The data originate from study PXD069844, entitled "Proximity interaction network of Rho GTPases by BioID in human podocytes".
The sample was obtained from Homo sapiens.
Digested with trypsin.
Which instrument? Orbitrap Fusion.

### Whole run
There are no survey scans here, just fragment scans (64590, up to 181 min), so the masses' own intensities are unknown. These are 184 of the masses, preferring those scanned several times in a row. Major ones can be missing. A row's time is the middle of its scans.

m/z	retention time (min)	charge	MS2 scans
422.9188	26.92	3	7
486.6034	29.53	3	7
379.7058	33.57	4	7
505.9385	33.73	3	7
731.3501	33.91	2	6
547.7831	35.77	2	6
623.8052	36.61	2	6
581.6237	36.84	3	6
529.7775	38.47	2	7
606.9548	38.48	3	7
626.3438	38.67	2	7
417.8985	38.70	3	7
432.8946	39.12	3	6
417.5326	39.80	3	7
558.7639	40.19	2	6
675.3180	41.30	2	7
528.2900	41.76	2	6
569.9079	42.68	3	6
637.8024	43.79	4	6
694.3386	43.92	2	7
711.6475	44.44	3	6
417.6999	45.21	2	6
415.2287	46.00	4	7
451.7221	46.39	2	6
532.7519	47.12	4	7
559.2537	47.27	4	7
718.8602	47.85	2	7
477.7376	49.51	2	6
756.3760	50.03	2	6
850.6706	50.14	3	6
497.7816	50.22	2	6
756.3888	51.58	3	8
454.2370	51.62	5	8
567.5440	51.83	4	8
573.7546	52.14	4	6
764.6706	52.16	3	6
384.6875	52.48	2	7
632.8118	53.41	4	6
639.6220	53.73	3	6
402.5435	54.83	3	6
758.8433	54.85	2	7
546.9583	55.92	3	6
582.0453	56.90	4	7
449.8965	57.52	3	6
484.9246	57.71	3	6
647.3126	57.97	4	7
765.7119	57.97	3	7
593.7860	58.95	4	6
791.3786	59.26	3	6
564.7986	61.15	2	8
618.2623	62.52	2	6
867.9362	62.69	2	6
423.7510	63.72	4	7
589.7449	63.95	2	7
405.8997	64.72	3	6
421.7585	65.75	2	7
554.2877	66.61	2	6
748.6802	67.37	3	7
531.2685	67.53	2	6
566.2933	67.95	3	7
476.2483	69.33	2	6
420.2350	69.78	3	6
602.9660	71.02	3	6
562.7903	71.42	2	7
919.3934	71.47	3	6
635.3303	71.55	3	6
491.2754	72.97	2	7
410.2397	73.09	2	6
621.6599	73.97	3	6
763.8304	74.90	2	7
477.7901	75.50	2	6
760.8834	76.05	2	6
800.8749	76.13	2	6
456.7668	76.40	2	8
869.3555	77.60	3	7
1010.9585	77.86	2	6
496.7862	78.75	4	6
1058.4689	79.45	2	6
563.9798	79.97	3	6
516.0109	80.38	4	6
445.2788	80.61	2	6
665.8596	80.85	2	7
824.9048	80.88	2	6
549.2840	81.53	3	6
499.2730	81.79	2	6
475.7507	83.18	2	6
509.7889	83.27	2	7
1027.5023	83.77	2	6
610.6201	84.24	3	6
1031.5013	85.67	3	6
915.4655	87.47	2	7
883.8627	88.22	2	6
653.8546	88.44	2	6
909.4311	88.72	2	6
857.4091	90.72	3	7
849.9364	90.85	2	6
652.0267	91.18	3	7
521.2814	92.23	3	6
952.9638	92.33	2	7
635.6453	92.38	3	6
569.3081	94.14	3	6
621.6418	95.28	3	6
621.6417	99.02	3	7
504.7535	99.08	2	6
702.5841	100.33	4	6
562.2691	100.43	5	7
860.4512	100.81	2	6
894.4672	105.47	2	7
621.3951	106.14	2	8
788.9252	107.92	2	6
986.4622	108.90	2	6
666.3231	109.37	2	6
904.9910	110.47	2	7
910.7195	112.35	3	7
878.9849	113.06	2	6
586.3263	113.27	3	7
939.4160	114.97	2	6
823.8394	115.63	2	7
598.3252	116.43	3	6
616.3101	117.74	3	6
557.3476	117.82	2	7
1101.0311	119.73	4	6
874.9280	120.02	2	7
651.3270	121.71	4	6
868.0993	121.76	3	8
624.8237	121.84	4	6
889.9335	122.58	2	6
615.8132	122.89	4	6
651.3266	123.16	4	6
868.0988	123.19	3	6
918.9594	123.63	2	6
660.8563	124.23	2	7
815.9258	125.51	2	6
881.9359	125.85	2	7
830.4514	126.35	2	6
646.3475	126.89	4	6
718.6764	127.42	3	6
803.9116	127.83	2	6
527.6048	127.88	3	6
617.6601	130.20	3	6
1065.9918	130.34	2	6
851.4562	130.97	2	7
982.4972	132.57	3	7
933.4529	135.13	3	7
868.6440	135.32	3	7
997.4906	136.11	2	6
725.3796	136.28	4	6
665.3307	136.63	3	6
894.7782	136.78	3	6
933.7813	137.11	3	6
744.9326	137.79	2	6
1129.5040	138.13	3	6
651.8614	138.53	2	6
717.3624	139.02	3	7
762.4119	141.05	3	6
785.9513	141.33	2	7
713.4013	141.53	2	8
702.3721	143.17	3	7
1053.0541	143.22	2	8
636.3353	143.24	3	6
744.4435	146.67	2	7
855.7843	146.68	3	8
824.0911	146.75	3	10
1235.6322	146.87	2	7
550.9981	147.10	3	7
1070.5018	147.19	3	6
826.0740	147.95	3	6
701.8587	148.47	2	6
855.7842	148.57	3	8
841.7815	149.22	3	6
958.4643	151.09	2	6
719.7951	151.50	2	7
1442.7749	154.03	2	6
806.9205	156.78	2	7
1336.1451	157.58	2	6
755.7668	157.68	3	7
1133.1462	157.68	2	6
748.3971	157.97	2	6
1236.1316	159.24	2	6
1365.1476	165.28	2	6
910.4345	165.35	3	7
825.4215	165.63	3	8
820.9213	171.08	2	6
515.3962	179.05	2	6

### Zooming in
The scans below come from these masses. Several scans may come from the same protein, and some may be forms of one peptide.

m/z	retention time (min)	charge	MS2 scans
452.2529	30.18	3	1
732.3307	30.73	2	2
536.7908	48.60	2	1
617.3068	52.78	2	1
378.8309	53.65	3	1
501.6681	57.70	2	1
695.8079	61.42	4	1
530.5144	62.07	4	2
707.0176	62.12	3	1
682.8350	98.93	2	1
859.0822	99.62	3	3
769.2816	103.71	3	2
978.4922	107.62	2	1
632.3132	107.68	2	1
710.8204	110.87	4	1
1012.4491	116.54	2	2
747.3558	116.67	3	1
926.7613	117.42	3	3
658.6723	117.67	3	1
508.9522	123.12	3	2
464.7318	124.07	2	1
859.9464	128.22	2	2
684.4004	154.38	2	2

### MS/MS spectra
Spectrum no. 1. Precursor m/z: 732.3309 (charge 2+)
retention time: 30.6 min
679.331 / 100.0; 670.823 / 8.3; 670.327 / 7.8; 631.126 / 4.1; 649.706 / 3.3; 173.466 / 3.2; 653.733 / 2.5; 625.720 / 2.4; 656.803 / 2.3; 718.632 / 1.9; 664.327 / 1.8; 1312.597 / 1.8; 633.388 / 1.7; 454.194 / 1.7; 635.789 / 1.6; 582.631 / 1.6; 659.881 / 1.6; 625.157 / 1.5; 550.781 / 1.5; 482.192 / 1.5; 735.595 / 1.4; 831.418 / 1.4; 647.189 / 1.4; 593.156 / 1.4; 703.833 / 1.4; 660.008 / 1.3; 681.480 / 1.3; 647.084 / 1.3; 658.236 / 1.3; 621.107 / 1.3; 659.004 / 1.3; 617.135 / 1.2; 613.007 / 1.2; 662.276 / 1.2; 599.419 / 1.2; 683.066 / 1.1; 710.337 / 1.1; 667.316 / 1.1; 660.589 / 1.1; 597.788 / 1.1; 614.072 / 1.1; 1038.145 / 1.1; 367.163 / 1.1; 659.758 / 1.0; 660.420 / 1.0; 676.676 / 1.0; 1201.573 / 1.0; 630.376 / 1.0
Top candidate: unidentified

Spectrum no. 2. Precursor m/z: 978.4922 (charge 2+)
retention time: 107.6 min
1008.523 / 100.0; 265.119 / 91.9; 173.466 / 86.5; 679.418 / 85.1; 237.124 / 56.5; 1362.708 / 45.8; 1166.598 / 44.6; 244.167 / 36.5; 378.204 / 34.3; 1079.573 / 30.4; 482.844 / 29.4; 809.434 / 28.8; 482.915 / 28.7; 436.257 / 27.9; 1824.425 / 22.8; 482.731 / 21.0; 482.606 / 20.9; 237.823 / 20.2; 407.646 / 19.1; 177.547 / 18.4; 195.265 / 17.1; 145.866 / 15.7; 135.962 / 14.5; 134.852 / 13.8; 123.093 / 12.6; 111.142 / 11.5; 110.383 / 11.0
Top candidate: TYITDPVSAPC(cm)APPLQPK (highly likely, 90%)
Protein: Lipoma-preferred partner (LPP, Q93052)
Matched peaks:
237.124,a2
244.167,y2
265.119,b2
378.204,b3
436.257,int(PPLQ)
679.418,y6
1008.523,y9
1166.598,y11
1362.708,y13

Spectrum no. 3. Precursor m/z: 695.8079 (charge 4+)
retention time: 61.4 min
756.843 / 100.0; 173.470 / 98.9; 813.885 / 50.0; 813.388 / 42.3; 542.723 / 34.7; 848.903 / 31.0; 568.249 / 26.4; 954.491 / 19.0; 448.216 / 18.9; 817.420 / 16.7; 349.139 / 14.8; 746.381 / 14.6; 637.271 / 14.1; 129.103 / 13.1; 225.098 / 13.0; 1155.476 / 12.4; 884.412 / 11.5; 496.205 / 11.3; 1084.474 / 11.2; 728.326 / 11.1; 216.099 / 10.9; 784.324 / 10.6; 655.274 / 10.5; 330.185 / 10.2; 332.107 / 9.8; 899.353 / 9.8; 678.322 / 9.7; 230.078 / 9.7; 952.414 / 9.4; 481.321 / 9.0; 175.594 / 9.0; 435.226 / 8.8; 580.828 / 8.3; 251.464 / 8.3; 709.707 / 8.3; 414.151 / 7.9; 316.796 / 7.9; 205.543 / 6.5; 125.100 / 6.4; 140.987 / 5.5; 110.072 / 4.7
Top candidate: SHGGSAASEDNAAIGDQEEHAANIGSER (almost certain, 99%)
Protein: Nik-related protein kinase (NRK, Q7Z2Y5)
Matched peaks:
110.072,imm. H
216.099,y4-NH3²⁺
225.098,b2
230.078,int(DN)
332.107,int(SED)
448.216,y4
542.723,b12²⁺
568.249,b7
637.271,b8-H2O
655.274,b8
728.326,y13²⁺
746.381,y7
756.843,y14²⁺
784.324,b9
813.388,y15²⁺
813.885,y15²⁺+i
817.420,y8
848.903,y16²⁺
884.412,y17²⁺
899.353,b10
954.491,y9
1155.476,b13

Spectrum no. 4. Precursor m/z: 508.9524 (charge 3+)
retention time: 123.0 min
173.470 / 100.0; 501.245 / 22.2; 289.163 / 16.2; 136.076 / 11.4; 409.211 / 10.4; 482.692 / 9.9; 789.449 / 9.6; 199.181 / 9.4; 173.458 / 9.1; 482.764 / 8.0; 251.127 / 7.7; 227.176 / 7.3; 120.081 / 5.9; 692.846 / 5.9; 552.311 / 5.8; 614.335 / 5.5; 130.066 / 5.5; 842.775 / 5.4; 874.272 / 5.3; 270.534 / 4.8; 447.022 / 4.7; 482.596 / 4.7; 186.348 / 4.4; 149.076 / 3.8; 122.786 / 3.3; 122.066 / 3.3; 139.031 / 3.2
Top candidate: LIIPPVDYLPDNR (highly likely, 90%)
Protein: USP6 N-terminal-like protein (USP6NL, Q92738)
Matched peaks:
136.076,imm. Y
199.181,a2
227.176,b2
251.127,y4²⁺
289.163,y2
409.211,int(PPVD)
501.245,y4
614.335,y5

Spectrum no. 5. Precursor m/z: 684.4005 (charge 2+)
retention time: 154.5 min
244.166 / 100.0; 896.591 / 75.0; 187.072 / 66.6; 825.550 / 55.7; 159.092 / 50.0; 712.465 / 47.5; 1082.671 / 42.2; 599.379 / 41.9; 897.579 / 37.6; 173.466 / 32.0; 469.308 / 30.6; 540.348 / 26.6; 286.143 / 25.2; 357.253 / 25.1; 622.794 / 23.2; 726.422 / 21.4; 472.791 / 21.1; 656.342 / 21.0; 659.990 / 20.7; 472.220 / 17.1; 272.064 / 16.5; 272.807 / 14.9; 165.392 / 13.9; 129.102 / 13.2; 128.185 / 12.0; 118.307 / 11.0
Top candidate: GEVWALLLEIPK (almost certain, 99%)
Protein: USP6 N-terminal-like protein (USP6NL, Q92738)
Matched peaks:
129.102,y1-H2O
159.092,imm. W
187.072,b2
244.166,y2
286.143,b3
357.253,y3
469.308,int(LLLE)
472.220,b4
599.379,y5
656.342,b6
712.465,y6
825.550,y7
896.591,y8
1082.671,y9

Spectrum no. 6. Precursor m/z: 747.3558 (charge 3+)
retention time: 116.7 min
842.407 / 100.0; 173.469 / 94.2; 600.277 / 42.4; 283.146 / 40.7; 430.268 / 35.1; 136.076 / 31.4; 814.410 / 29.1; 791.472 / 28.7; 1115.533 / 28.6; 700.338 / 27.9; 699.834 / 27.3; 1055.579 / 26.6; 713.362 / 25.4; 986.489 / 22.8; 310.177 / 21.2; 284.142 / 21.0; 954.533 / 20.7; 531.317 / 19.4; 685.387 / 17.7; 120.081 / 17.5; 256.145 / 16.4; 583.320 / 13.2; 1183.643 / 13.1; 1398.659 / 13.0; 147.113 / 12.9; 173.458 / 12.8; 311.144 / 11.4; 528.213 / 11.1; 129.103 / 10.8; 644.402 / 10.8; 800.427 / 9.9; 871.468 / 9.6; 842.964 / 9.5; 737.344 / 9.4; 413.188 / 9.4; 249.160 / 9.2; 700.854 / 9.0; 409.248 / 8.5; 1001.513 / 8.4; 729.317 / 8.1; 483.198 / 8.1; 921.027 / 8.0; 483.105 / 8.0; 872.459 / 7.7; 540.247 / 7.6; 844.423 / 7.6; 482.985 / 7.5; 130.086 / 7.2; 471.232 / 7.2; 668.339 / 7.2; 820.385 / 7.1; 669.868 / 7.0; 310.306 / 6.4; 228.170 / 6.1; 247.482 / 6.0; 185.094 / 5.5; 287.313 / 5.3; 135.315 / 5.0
Top candidate: GREGAEIEPWEDADYLVYK (almost certain, 99%)
Protein: USP6 N-terminal-like protein (USP6NL, Q92738)
Matched peaks:
129.103,y1-H2O
130.086,y1-NH3
136.076,imm. Y
147.113,y1
310.177,y2
409.248,y3
413.188,b8-NH3²⁺
471.232,b5
528.213,int(PWED)
600.277,b6
685.387,y5
699.834,y11²⁺
700.338,y11²⁺+i
713.362,b7
800.427,y6
814.410,a8
842.407,b8
871.468,y7
986.489,y8
1115.533,y9
1398.659,y11
Probable co-eluting peptide: YFQTYFLTPSVK, charge 2, m/z 747.39; its peaks: y4 430.268, y5 531.317, b4 540.247, y6 644.402, y7 791.472, y8 954.533, y9 1055.579, y10 1183.643

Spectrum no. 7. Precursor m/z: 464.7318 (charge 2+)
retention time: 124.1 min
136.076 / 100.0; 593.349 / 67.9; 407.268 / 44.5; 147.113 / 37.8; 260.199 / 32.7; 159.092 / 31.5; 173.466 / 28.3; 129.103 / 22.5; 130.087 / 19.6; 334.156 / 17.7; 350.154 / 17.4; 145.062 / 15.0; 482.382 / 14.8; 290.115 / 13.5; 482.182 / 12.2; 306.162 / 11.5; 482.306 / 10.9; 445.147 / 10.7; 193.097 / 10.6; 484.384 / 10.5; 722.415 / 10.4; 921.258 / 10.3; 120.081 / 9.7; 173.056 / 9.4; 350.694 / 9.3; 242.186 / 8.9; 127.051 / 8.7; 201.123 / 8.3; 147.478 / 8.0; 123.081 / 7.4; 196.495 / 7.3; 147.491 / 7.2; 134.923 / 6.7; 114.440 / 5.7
Top candidate: DGYWFLK (almost certain, 99%)
Protein: Disks large-associated protein 4 (DLGAP4, Q9Y2H0)
Matched peaks:
120.081,imm. F
129.103,y1-H2O
130.087,y1-NH3
136.076,imm. Y
145.062,a2
147.113,y1
159.092,imm. W
173.056,b2
242.186,y2-H2O
260.199,y2
306.162,int(WF-CO)
334.156,int(WF)
350.154,int(YW)
407.268,y3
593.349,y4

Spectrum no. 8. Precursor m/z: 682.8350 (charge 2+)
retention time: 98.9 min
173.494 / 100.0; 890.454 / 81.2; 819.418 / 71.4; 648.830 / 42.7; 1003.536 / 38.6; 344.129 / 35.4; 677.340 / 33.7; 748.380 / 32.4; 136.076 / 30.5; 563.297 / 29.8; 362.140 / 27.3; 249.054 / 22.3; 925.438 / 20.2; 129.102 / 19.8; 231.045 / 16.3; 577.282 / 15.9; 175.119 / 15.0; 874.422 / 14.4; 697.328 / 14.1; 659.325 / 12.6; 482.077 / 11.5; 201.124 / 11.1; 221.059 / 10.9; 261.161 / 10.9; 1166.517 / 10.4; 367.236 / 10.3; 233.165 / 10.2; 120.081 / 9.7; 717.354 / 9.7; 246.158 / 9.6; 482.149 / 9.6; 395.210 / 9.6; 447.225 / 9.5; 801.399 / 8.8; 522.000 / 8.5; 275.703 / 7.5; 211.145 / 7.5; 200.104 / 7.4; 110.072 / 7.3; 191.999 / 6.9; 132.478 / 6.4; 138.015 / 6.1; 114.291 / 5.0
Top candidate: C(cm)SILAAANPAYGR (almost certain, 99%)
Protein: DNA replication licensing factor MCM7 (MCM7, P33993)
Matched peaks:
136.076,imm. Y
175.119,y1
201.124,int(SI)
221.059,a2
231.045,b2-H2O
249.054,b2
344.129,b3-H2O
362.140,b3
395.210,y3
563.297,y5
677.340,y6
748.380,y7
819.418,y8
890.454,y9
1003.536,y10

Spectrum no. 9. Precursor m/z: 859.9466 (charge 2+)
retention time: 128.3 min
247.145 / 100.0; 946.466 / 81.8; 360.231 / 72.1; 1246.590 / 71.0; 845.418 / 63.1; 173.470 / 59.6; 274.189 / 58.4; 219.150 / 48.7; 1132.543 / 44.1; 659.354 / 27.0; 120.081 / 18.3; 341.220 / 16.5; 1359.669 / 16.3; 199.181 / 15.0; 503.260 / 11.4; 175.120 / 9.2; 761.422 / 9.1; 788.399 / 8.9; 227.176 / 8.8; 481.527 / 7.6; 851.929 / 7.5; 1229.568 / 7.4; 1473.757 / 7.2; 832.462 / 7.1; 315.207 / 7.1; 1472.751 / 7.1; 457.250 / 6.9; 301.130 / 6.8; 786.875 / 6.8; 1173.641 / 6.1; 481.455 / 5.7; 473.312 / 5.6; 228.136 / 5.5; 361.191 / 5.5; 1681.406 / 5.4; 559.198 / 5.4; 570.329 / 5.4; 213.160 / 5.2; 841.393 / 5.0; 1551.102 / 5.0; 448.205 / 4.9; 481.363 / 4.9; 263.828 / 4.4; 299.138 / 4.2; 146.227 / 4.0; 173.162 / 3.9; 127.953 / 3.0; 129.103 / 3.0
Top candidate: FVLINWTGEGVNDVR (almost certain, 99%)
Protein: Drebrin-like protein (DBNL, Q9UJU6)
Matched peaks:
120.081,imm. F
175.120,y1
199.181,int(LI-CO)
213.160,int(VL)
219.150,a2
227.176,int(LI)
228.136,int(IN)
247.145,b2
274.189,y2
301.130,int(NW)
341.220,int(LIN)
360.231,b3
473.312,b4
503.260,y4
570.329,b5-NH3
659.354,y6
788.399,y7
845.418,y8
946.466,y9
1132.543,y10
1229.568,y11-NH3
1246.590,y11
1359.669,y12
1472.751,y13
1473.757,y13+i

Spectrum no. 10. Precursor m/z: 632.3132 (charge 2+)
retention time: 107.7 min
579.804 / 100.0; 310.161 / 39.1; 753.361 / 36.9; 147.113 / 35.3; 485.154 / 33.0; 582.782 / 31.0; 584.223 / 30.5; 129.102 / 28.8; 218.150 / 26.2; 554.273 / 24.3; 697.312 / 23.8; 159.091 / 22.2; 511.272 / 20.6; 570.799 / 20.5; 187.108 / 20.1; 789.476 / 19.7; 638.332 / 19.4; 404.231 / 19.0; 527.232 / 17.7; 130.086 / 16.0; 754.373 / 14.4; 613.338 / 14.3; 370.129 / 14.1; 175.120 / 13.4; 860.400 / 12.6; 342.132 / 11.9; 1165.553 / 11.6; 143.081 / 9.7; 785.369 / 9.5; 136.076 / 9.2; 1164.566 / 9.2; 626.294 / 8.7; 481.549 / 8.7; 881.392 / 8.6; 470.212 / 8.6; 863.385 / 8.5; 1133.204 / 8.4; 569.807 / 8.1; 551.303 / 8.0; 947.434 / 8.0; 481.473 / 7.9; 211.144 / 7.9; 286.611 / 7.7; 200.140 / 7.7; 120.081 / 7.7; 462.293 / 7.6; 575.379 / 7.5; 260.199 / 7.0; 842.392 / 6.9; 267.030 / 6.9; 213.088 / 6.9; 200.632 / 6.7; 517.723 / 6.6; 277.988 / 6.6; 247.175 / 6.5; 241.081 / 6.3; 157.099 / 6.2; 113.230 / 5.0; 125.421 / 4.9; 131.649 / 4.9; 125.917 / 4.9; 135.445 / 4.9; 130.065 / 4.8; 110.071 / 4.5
Top candidate: VGK(bio)DSFWAK (highly likely, 90%)
Protein: Drebrin-like protein (DBNL, Q9UJU6)
Matched peaks:
120.081,imm. F
129.102,a2
130.086,y1-NH3
147.113,y1
157.099,b2
159.091,imm. W
200.140,y2-H2O
218.150,y2
404.231,y3
511.272,b3
527.232,int(GK(bio)D)
551.303,y4
554.273,y7²⁺
582.782,y8²⁺
626.294,b4
638.332,y5
753.361,y6
842.392,b6-H2O
860.400,b6
1164.566,y8

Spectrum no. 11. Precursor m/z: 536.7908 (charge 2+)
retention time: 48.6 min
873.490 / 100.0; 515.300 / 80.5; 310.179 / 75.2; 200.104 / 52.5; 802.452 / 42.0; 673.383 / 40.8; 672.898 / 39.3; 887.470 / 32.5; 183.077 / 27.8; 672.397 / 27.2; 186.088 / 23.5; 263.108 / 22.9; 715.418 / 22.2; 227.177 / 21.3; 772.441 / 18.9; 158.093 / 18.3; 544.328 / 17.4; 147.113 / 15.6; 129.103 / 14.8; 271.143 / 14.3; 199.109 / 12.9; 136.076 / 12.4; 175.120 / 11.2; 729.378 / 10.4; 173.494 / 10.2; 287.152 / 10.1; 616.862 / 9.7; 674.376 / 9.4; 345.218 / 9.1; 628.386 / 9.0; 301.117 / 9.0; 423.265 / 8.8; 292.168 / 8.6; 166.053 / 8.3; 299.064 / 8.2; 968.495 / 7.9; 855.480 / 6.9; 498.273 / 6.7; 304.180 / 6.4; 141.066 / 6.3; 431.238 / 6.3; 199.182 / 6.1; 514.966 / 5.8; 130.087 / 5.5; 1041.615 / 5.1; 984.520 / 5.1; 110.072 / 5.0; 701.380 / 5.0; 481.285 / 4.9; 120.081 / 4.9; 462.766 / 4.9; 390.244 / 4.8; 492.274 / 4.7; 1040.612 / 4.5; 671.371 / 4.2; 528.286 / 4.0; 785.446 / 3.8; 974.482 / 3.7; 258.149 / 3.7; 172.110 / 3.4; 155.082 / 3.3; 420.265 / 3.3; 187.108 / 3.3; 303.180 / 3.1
Top candidate: AQASSIPVGSR (almost certain, 99%)
Protein: Tubulin-folding cofactor B (TBCB, Q99426)
Matched peaks:
158.093,y1-NH3
172.110,a2
175.120,y1
183.077,b2-NH3
200.104,b2
271.143,b3
492.274,y10-H2O²⁺
498.273,y5-NH3
515.300,y5
528.286,p-NH3²⁺
628.386,y6
715.418,y7
802.452,y8
855.480,y9-H2O
873.490,y9
984.520,y10-NH3
Probable co-eluting peptide: NADVELQQR, charge 2, m/z 536.77; its peaks: b2 186.088, b3 301.117, y2 303.180, y3 431.238, y4 544.328, y6 772.441, y7 887.470

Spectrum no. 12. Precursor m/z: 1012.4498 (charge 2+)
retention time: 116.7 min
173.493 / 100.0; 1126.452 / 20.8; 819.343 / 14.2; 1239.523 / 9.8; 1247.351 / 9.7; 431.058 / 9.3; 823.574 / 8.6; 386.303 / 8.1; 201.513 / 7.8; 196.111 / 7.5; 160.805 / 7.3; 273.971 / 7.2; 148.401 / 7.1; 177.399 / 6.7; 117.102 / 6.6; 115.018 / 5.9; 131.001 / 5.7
Top candidate: LDQEDALLGSYPVDDGC(cm)R (about even, 60%)
Protein: Tubulin-folding cofactor B (TBCB, Q99426), if the peptide is right
Matched peaks:
819.343,y7
1126.452,y10
1239.523,y11

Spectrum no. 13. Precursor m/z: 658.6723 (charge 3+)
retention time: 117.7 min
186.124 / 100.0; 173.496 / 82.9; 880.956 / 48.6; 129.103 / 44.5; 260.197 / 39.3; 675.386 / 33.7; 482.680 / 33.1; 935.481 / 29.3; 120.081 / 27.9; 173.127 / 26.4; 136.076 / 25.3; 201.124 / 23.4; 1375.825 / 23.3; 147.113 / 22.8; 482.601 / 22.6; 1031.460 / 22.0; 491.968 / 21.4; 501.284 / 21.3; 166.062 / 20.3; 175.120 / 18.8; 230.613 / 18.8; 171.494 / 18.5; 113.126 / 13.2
Top candidate: no confident match

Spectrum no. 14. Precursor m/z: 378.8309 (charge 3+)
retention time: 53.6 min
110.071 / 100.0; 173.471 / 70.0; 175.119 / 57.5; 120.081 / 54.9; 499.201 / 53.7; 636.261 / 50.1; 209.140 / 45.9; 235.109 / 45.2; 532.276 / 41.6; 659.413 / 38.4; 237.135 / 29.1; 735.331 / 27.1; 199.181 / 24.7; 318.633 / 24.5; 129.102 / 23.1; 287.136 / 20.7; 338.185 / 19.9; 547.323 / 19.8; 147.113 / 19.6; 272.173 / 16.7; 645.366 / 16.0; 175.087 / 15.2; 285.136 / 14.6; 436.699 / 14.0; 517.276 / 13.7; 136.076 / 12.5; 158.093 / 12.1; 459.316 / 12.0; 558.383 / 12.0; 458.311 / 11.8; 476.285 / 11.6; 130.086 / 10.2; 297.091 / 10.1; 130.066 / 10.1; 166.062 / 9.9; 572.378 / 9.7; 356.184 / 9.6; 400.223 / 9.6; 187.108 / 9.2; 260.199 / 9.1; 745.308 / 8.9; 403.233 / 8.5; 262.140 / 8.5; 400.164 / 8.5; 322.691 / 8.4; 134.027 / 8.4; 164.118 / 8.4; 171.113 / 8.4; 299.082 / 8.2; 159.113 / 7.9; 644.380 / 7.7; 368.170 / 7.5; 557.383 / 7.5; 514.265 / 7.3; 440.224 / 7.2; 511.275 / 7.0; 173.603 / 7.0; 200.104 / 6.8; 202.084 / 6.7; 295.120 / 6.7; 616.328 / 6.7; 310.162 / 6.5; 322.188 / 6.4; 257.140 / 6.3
Top candidate: DFHVHC(cm)YR (almost certain, 99%)
Protein: Lipoma-preferred partner (LPP, Q93052)
Matched peaks:
110.071,imm. H
120.081,imm. F
136.076,imm. Y
158.093,y1-NH3
175.119,y1
209.140,int(HV-CO)
235.109,a2
237.135,int(HV)
257.140,int(FH-CO)
285.136,int(FH)
299.082,int(HC(cm))
318.633,y4²⁺
338.185,y2
368.170,y5²⁺
400.164,b3
436.699,y6²⁺
499.201,y3
636.261,y4
735.331,y5

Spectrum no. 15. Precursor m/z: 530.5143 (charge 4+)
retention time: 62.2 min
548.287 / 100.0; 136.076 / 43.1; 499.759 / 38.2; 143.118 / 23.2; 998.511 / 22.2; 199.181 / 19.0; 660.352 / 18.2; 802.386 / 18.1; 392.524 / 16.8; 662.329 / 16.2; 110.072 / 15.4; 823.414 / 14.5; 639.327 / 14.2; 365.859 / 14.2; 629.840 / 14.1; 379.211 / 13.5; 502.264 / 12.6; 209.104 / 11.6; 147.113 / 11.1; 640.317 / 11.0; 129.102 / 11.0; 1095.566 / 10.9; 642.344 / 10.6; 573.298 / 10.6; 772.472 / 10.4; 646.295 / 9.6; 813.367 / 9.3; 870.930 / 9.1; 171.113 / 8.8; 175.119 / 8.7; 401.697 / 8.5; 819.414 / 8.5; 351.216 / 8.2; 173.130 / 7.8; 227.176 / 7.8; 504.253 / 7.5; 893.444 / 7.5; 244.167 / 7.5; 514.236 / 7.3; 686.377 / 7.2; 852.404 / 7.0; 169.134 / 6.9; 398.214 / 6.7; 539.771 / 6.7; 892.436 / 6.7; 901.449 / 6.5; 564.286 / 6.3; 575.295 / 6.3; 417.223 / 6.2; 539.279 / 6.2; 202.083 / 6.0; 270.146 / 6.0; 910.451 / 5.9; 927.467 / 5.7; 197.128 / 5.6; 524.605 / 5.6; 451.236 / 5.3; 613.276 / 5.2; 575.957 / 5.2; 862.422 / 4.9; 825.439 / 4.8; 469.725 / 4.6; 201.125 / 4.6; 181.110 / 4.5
Top candidate: GLAHPPSYSNPPVYHGNSPK (almost certain, 99%)
Protein: USP6 N-terminal-like protein (USP6NL, Q92738)
Matched peaks:
110.072,imm. H
129.102,y1-H2O
136.076,imm. Y
143.118,a2
147.113,y1
169.134,int(PV-CO)
171.113,b2
181.110,int(AH-CO)
197.128,int(PV)
202.083,int(SN)
209.104,int(AH)
244.167,y2
351.216,a4
365.859,y10³⁺
379.211,b4
401.697,y7²⁺
451.236,y8²⁺
499.759,y9²⁺
502.264,y5
539.279,y10-H2O²⁺
539.771,y10-NH3²⁺
548.287,y10²⁺
639.327,y6
640.317,y12-NH3²⁺
642.344,b7-H2O
660.352,b7
802.386,y7
823.414,b8
862.422,y16-NH3²⁺
870.930,y16²⁺
892.436,b9-H2O
893.444,b9-H2O+i
901.449,y8
910.451,b9
998.511,y9
1095.566,y10

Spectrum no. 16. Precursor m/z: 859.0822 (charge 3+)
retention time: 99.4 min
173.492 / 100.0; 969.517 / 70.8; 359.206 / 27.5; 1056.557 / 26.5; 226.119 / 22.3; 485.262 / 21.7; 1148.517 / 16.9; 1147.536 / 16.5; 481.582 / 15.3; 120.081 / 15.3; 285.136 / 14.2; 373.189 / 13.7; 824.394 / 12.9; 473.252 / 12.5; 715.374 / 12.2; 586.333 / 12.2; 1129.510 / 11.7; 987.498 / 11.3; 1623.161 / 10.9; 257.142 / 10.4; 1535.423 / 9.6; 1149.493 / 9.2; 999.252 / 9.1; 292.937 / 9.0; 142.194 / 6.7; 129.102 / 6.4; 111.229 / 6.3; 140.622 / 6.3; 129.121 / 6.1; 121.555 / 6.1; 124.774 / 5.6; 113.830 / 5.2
Top candidate: HFPTANSSFASPQFSPGTQLNPSR (highly likely, 90%)
Protein: USP6 N-terminal-like protein (USP6NL, Q92738)
Matched peaks:
120.081,imm. F
226.119,int(PQ)
257.142,a2
285.136,b2
359.206,y3
373.189,int(PQF)
473.252,y4
485.262,y9²⁺
586.333,y5
969.517,y9
1056.557,y10
1129.510,b11-H2O
1147.536,b11

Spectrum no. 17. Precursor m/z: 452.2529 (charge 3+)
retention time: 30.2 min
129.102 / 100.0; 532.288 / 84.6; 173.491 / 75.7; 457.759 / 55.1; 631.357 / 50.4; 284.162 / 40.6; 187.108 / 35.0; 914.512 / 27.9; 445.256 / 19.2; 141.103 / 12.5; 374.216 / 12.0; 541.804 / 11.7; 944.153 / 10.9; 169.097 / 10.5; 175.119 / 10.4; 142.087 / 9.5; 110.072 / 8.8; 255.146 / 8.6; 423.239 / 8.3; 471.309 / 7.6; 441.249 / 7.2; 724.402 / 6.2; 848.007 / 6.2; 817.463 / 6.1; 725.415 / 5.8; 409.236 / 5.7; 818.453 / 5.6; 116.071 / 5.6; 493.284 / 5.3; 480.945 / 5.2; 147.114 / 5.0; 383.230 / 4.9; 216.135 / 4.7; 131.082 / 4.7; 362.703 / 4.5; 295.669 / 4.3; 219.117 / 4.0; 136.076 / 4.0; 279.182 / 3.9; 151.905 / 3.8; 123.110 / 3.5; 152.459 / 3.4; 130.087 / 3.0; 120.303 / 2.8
Top candidate: GSKPAPK(cm)VSAAQR (more likely than not, 75%)
Protein: Heterochromatin protein 1-binding protein 3 (HP1BP3, Q5SSJ5), if the peptide is right
Matched peaks:
141.103,int(PA-CO)
169.097,int(PA)
175.119,y1
187.108,int(VS)
216.135,int(SK)
255.146,b3-H2O
284.162,int(PK(cm))
362.703,b7²⁺
374.216,y3
383.230,int(PK(cm)V)
409.236,y7²⁺
423.239,b5-H2O
441.249,b5
445.256,y4
457.759,y8²⁺
493.284,y9²⁺
532.288,y5
541.804,y10²⁺
631.357,y6
724.402,b7
817.463,y7
914.512,y8

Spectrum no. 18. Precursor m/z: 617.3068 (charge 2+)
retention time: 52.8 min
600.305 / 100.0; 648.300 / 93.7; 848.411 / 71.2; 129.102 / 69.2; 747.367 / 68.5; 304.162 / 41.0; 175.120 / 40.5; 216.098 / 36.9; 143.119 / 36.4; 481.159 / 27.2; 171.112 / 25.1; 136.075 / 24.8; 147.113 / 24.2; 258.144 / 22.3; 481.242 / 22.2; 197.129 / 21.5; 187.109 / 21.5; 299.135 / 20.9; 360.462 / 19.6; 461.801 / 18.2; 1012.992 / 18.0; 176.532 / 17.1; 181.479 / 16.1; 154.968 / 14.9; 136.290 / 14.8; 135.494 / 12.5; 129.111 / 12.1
Top candidate: GLSQTVSQEER (almost certain, 99%)
Protein: Rho guanine nucleotide exchange factor 26 (ARHGEF26, Q96DR7)
Matched peaks:
143.119,a2
171.112,b2
175.120,y1
187.109,int(VS)
216.098,int(SQ)
258.144,b3
304.162,y2
648.300,y5
747.367,y6
848.411,y7

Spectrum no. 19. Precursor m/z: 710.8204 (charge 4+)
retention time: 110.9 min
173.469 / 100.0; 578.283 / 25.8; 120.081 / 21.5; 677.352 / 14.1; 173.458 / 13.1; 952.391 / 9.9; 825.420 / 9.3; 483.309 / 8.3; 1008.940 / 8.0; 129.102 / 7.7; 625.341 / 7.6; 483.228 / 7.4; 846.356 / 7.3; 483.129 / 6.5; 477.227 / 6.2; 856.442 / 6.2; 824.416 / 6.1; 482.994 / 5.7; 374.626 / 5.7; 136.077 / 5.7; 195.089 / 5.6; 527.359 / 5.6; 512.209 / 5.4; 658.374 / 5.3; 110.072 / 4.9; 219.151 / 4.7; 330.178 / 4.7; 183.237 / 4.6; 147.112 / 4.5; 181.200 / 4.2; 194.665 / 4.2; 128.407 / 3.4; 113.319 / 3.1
Top candidate: GHGDSVDQLC(cm)WHPSNPDLFVTASGDK (highly likely, 90%)
Protein: THO complex subunit 3 (THOC3, Q96J01)
Matched peaks:
110.072,imm. H
120.081,imm. F
129.102,y1-H2O
147.112,y1
195.089,b2
330.178,y7-H2O²⁺
477.227,y5
578.283,y6
677.352,y7
824.416,y8
846.356,b15²⁺
952.391,b17²⁺
1008.940,b18²⁺

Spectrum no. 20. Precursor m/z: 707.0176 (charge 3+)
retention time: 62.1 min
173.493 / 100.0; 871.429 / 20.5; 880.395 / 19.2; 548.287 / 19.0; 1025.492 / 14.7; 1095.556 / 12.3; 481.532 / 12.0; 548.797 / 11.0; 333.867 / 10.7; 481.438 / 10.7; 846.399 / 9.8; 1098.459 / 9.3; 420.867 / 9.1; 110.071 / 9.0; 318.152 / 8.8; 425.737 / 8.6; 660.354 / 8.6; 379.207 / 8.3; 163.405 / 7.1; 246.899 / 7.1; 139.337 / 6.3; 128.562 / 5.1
The same neutral mass as scan 15, in a different charge state and at about the same time. The peaks in common include scan 15's b4, b7, y10 and y10²⁺.
Top candidate: GLAHPPSYSNPPVYHGNSPK (about even, 60%)
Protein: USP6 N-terminal-like protein (USP6NL, Q92738), if the peptide is right
Matched peaks:
110.071,imm. H
379.207,b4
548.287,y10²⁺
660.354,b7
1095.556,y10

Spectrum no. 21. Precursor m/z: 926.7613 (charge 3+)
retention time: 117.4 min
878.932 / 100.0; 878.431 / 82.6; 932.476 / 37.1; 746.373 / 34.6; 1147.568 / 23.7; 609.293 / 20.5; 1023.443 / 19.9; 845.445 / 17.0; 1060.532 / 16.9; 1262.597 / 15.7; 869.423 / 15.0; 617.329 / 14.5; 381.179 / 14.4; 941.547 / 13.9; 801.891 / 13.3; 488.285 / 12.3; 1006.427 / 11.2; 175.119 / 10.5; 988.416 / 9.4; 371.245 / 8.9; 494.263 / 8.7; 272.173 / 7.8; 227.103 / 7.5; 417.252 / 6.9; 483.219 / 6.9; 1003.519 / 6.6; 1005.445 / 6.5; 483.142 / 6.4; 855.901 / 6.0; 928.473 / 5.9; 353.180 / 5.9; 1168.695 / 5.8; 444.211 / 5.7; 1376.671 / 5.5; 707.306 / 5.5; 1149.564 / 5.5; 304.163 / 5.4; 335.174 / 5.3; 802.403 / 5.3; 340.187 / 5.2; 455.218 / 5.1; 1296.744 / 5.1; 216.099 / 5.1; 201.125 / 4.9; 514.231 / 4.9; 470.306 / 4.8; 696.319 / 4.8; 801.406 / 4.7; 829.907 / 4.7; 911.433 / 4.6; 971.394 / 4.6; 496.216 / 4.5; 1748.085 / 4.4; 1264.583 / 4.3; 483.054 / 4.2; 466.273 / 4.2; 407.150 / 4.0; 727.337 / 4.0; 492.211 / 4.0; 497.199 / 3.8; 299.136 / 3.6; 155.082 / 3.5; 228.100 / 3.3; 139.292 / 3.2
Top candidate: GSTASQYDNVPGPELDSGASVEEALER (almost certain, 99%)
Protein: USP6 N-terminal-like protein (USP6NL, Q92738)
Matched peaks:
155.082,int(PG)
175.119,y1
216.099,int(SQ)
227.103,int(PE)
228.100,b3-H2O
299.136,b4-H2O
304.163,y2
340.187,int(PEL)
381.179,int(PGPE)
417.252,y3
455.218,int(PELD)
488.285,y4
492.211,int(YDNV)
494.263,int(PGPEL)
514.231,b6-H2O
609.293,int(PGPELD)
617.329,y5
746.373,y6
801.406,y15²⁺
829.907,y16²⁺
845.445,y7
869.423,y17-H2O²⁺
878.431,y17²⁺
878.932,y17²⁺+i
932.476,y8
1003.519,y9
1005.445,b10-H2O
1006.427,b10-NH3
1023.443,b10
1060.532,y10
1147.568,y11
1262.597,y12

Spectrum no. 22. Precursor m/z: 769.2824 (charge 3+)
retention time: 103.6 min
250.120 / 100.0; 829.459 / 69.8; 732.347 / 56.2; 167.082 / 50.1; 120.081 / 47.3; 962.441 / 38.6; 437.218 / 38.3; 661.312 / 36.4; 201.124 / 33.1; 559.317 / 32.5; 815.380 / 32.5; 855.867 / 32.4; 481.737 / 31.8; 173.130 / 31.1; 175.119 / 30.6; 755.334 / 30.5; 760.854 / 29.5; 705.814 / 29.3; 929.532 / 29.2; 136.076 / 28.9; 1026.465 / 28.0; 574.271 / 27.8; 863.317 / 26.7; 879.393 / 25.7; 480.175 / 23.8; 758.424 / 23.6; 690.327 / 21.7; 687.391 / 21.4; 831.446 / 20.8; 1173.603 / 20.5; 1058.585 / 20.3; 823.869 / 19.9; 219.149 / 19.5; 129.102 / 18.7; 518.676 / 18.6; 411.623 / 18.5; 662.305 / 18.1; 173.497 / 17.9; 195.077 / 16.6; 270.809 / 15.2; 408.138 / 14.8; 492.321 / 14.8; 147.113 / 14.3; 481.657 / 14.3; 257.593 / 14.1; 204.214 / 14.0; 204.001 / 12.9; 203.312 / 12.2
Top candidate: no reliable match

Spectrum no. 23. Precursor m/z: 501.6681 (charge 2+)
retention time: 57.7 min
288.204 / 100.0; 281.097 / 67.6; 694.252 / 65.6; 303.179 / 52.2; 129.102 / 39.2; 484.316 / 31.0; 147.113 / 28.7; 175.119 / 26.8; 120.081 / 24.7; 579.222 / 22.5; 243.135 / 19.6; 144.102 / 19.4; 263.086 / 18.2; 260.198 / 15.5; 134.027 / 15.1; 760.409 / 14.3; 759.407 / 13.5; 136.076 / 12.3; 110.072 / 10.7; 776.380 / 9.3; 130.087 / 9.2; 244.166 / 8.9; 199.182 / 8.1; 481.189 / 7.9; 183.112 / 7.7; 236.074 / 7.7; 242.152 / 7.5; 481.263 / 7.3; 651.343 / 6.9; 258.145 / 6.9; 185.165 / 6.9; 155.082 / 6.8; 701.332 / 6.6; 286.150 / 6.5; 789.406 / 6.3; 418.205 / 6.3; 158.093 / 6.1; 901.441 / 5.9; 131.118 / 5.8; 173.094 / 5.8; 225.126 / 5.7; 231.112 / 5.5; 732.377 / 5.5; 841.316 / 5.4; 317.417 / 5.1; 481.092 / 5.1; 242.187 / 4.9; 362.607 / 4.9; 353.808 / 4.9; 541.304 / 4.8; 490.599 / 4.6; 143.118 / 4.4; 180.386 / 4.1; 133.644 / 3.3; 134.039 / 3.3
Top candidate: C(cm)FDC(cm)DQR (almost certain, 99%)
Protein: Arf-GAP domain and FG repeat-containing protein 1 (AGFG1, P52594)
Matched peaks:
120.081,imm. F
134.027,a1
158.093,y1-NH3
175.119,y1
281.097,a2
286.150,y2-NH3
303.179,y2
418.205,y3
579.222,y4
694.252,y5
841.316,y6

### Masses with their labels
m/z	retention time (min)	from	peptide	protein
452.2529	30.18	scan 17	GSKPAPK(cm)VSAAQR (uncertain)	HP1BP3, if the peptide is right
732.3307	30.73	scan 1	unknown	-
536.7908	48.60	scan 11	AQASSIPVGSR	TBCB
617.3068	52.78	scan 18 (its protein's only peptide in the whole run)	GLSQTVSQEER	ARHGEF26 (rests on one peptide)
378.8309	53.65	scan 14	DFHVHC(cm)YR	LPP
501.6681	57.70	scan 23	C(cm)FDC(cm)DQR	AGFG1
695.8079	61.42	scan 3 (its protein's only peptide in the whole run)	SHGGSAASEDNAAIGDQEEHAANIGSER	NRK (rests on one peptide)
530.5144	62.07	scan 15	GLAHPPSYSNPPVYHGNSPK	USP6NL
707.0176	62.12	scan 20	GLAHPPSYSNPPVYHGNSPK (uncertain)	USP6NL, if the peptide is right
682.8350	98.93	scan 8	C(cm)SILAAANPAYGR	MCM7
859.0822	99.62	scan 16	HFPTANSSFASPQFSPGTQLNPSR	USP6NL
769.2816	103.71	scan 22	unknown	-
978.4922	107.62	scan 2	TYITDPVSAPC(cm)APPLQPK	LPP
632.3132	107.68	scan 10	VGK(bio)DSFWAK	DBNL
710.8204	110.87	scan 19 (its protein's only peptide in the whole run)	GHGDSVDQLC(cm)WHPSNPDLFVTASGDK	THOC3 (rests on one peptide)
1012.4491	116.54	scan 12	LDQEDALLGSYPVDDGC(cm)R (uncertain)	TBCB, if the peptide is right
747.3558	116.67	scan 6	GREGAEIEPWEDADYLVYK	USP6NL
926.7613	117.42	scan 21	GSTASQYDNVPGPELDSGASVEEALER	USP6NL
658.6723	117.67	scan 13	unknown	-
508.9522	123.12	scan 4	LIIPPVDYLPDNR	USP6NL
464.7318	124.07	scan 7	DGYWFLK	DLGAP4
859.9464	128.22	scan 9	FVLINWTGEGVNDVR	DBNL
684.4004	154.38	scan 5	GEVWALLLEIPK	USP6NL

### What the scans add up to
- Scans 2 and 14: 2 peptides of Lipoma-preferred partner (LPP, Q93052). These scans cover residues 354-371 and 561-568 of its 612 residues.
- Scans 4, 5, 6, 15, 16 and 21: 6 peptides of USP6 N-terminal-like protein (USP6NL, Q92738). These scans cover residues 25-43, 107-118, 545-571, 625-668 and 722-734 of its 828 residues. Scan 20 may belong here too.
- Scans 9 and 10: 2 peptides of Drebrin-like protein (DBNL, Q9UJU6). These scans cover residues 79-93 and 174-182 of its 430 residues.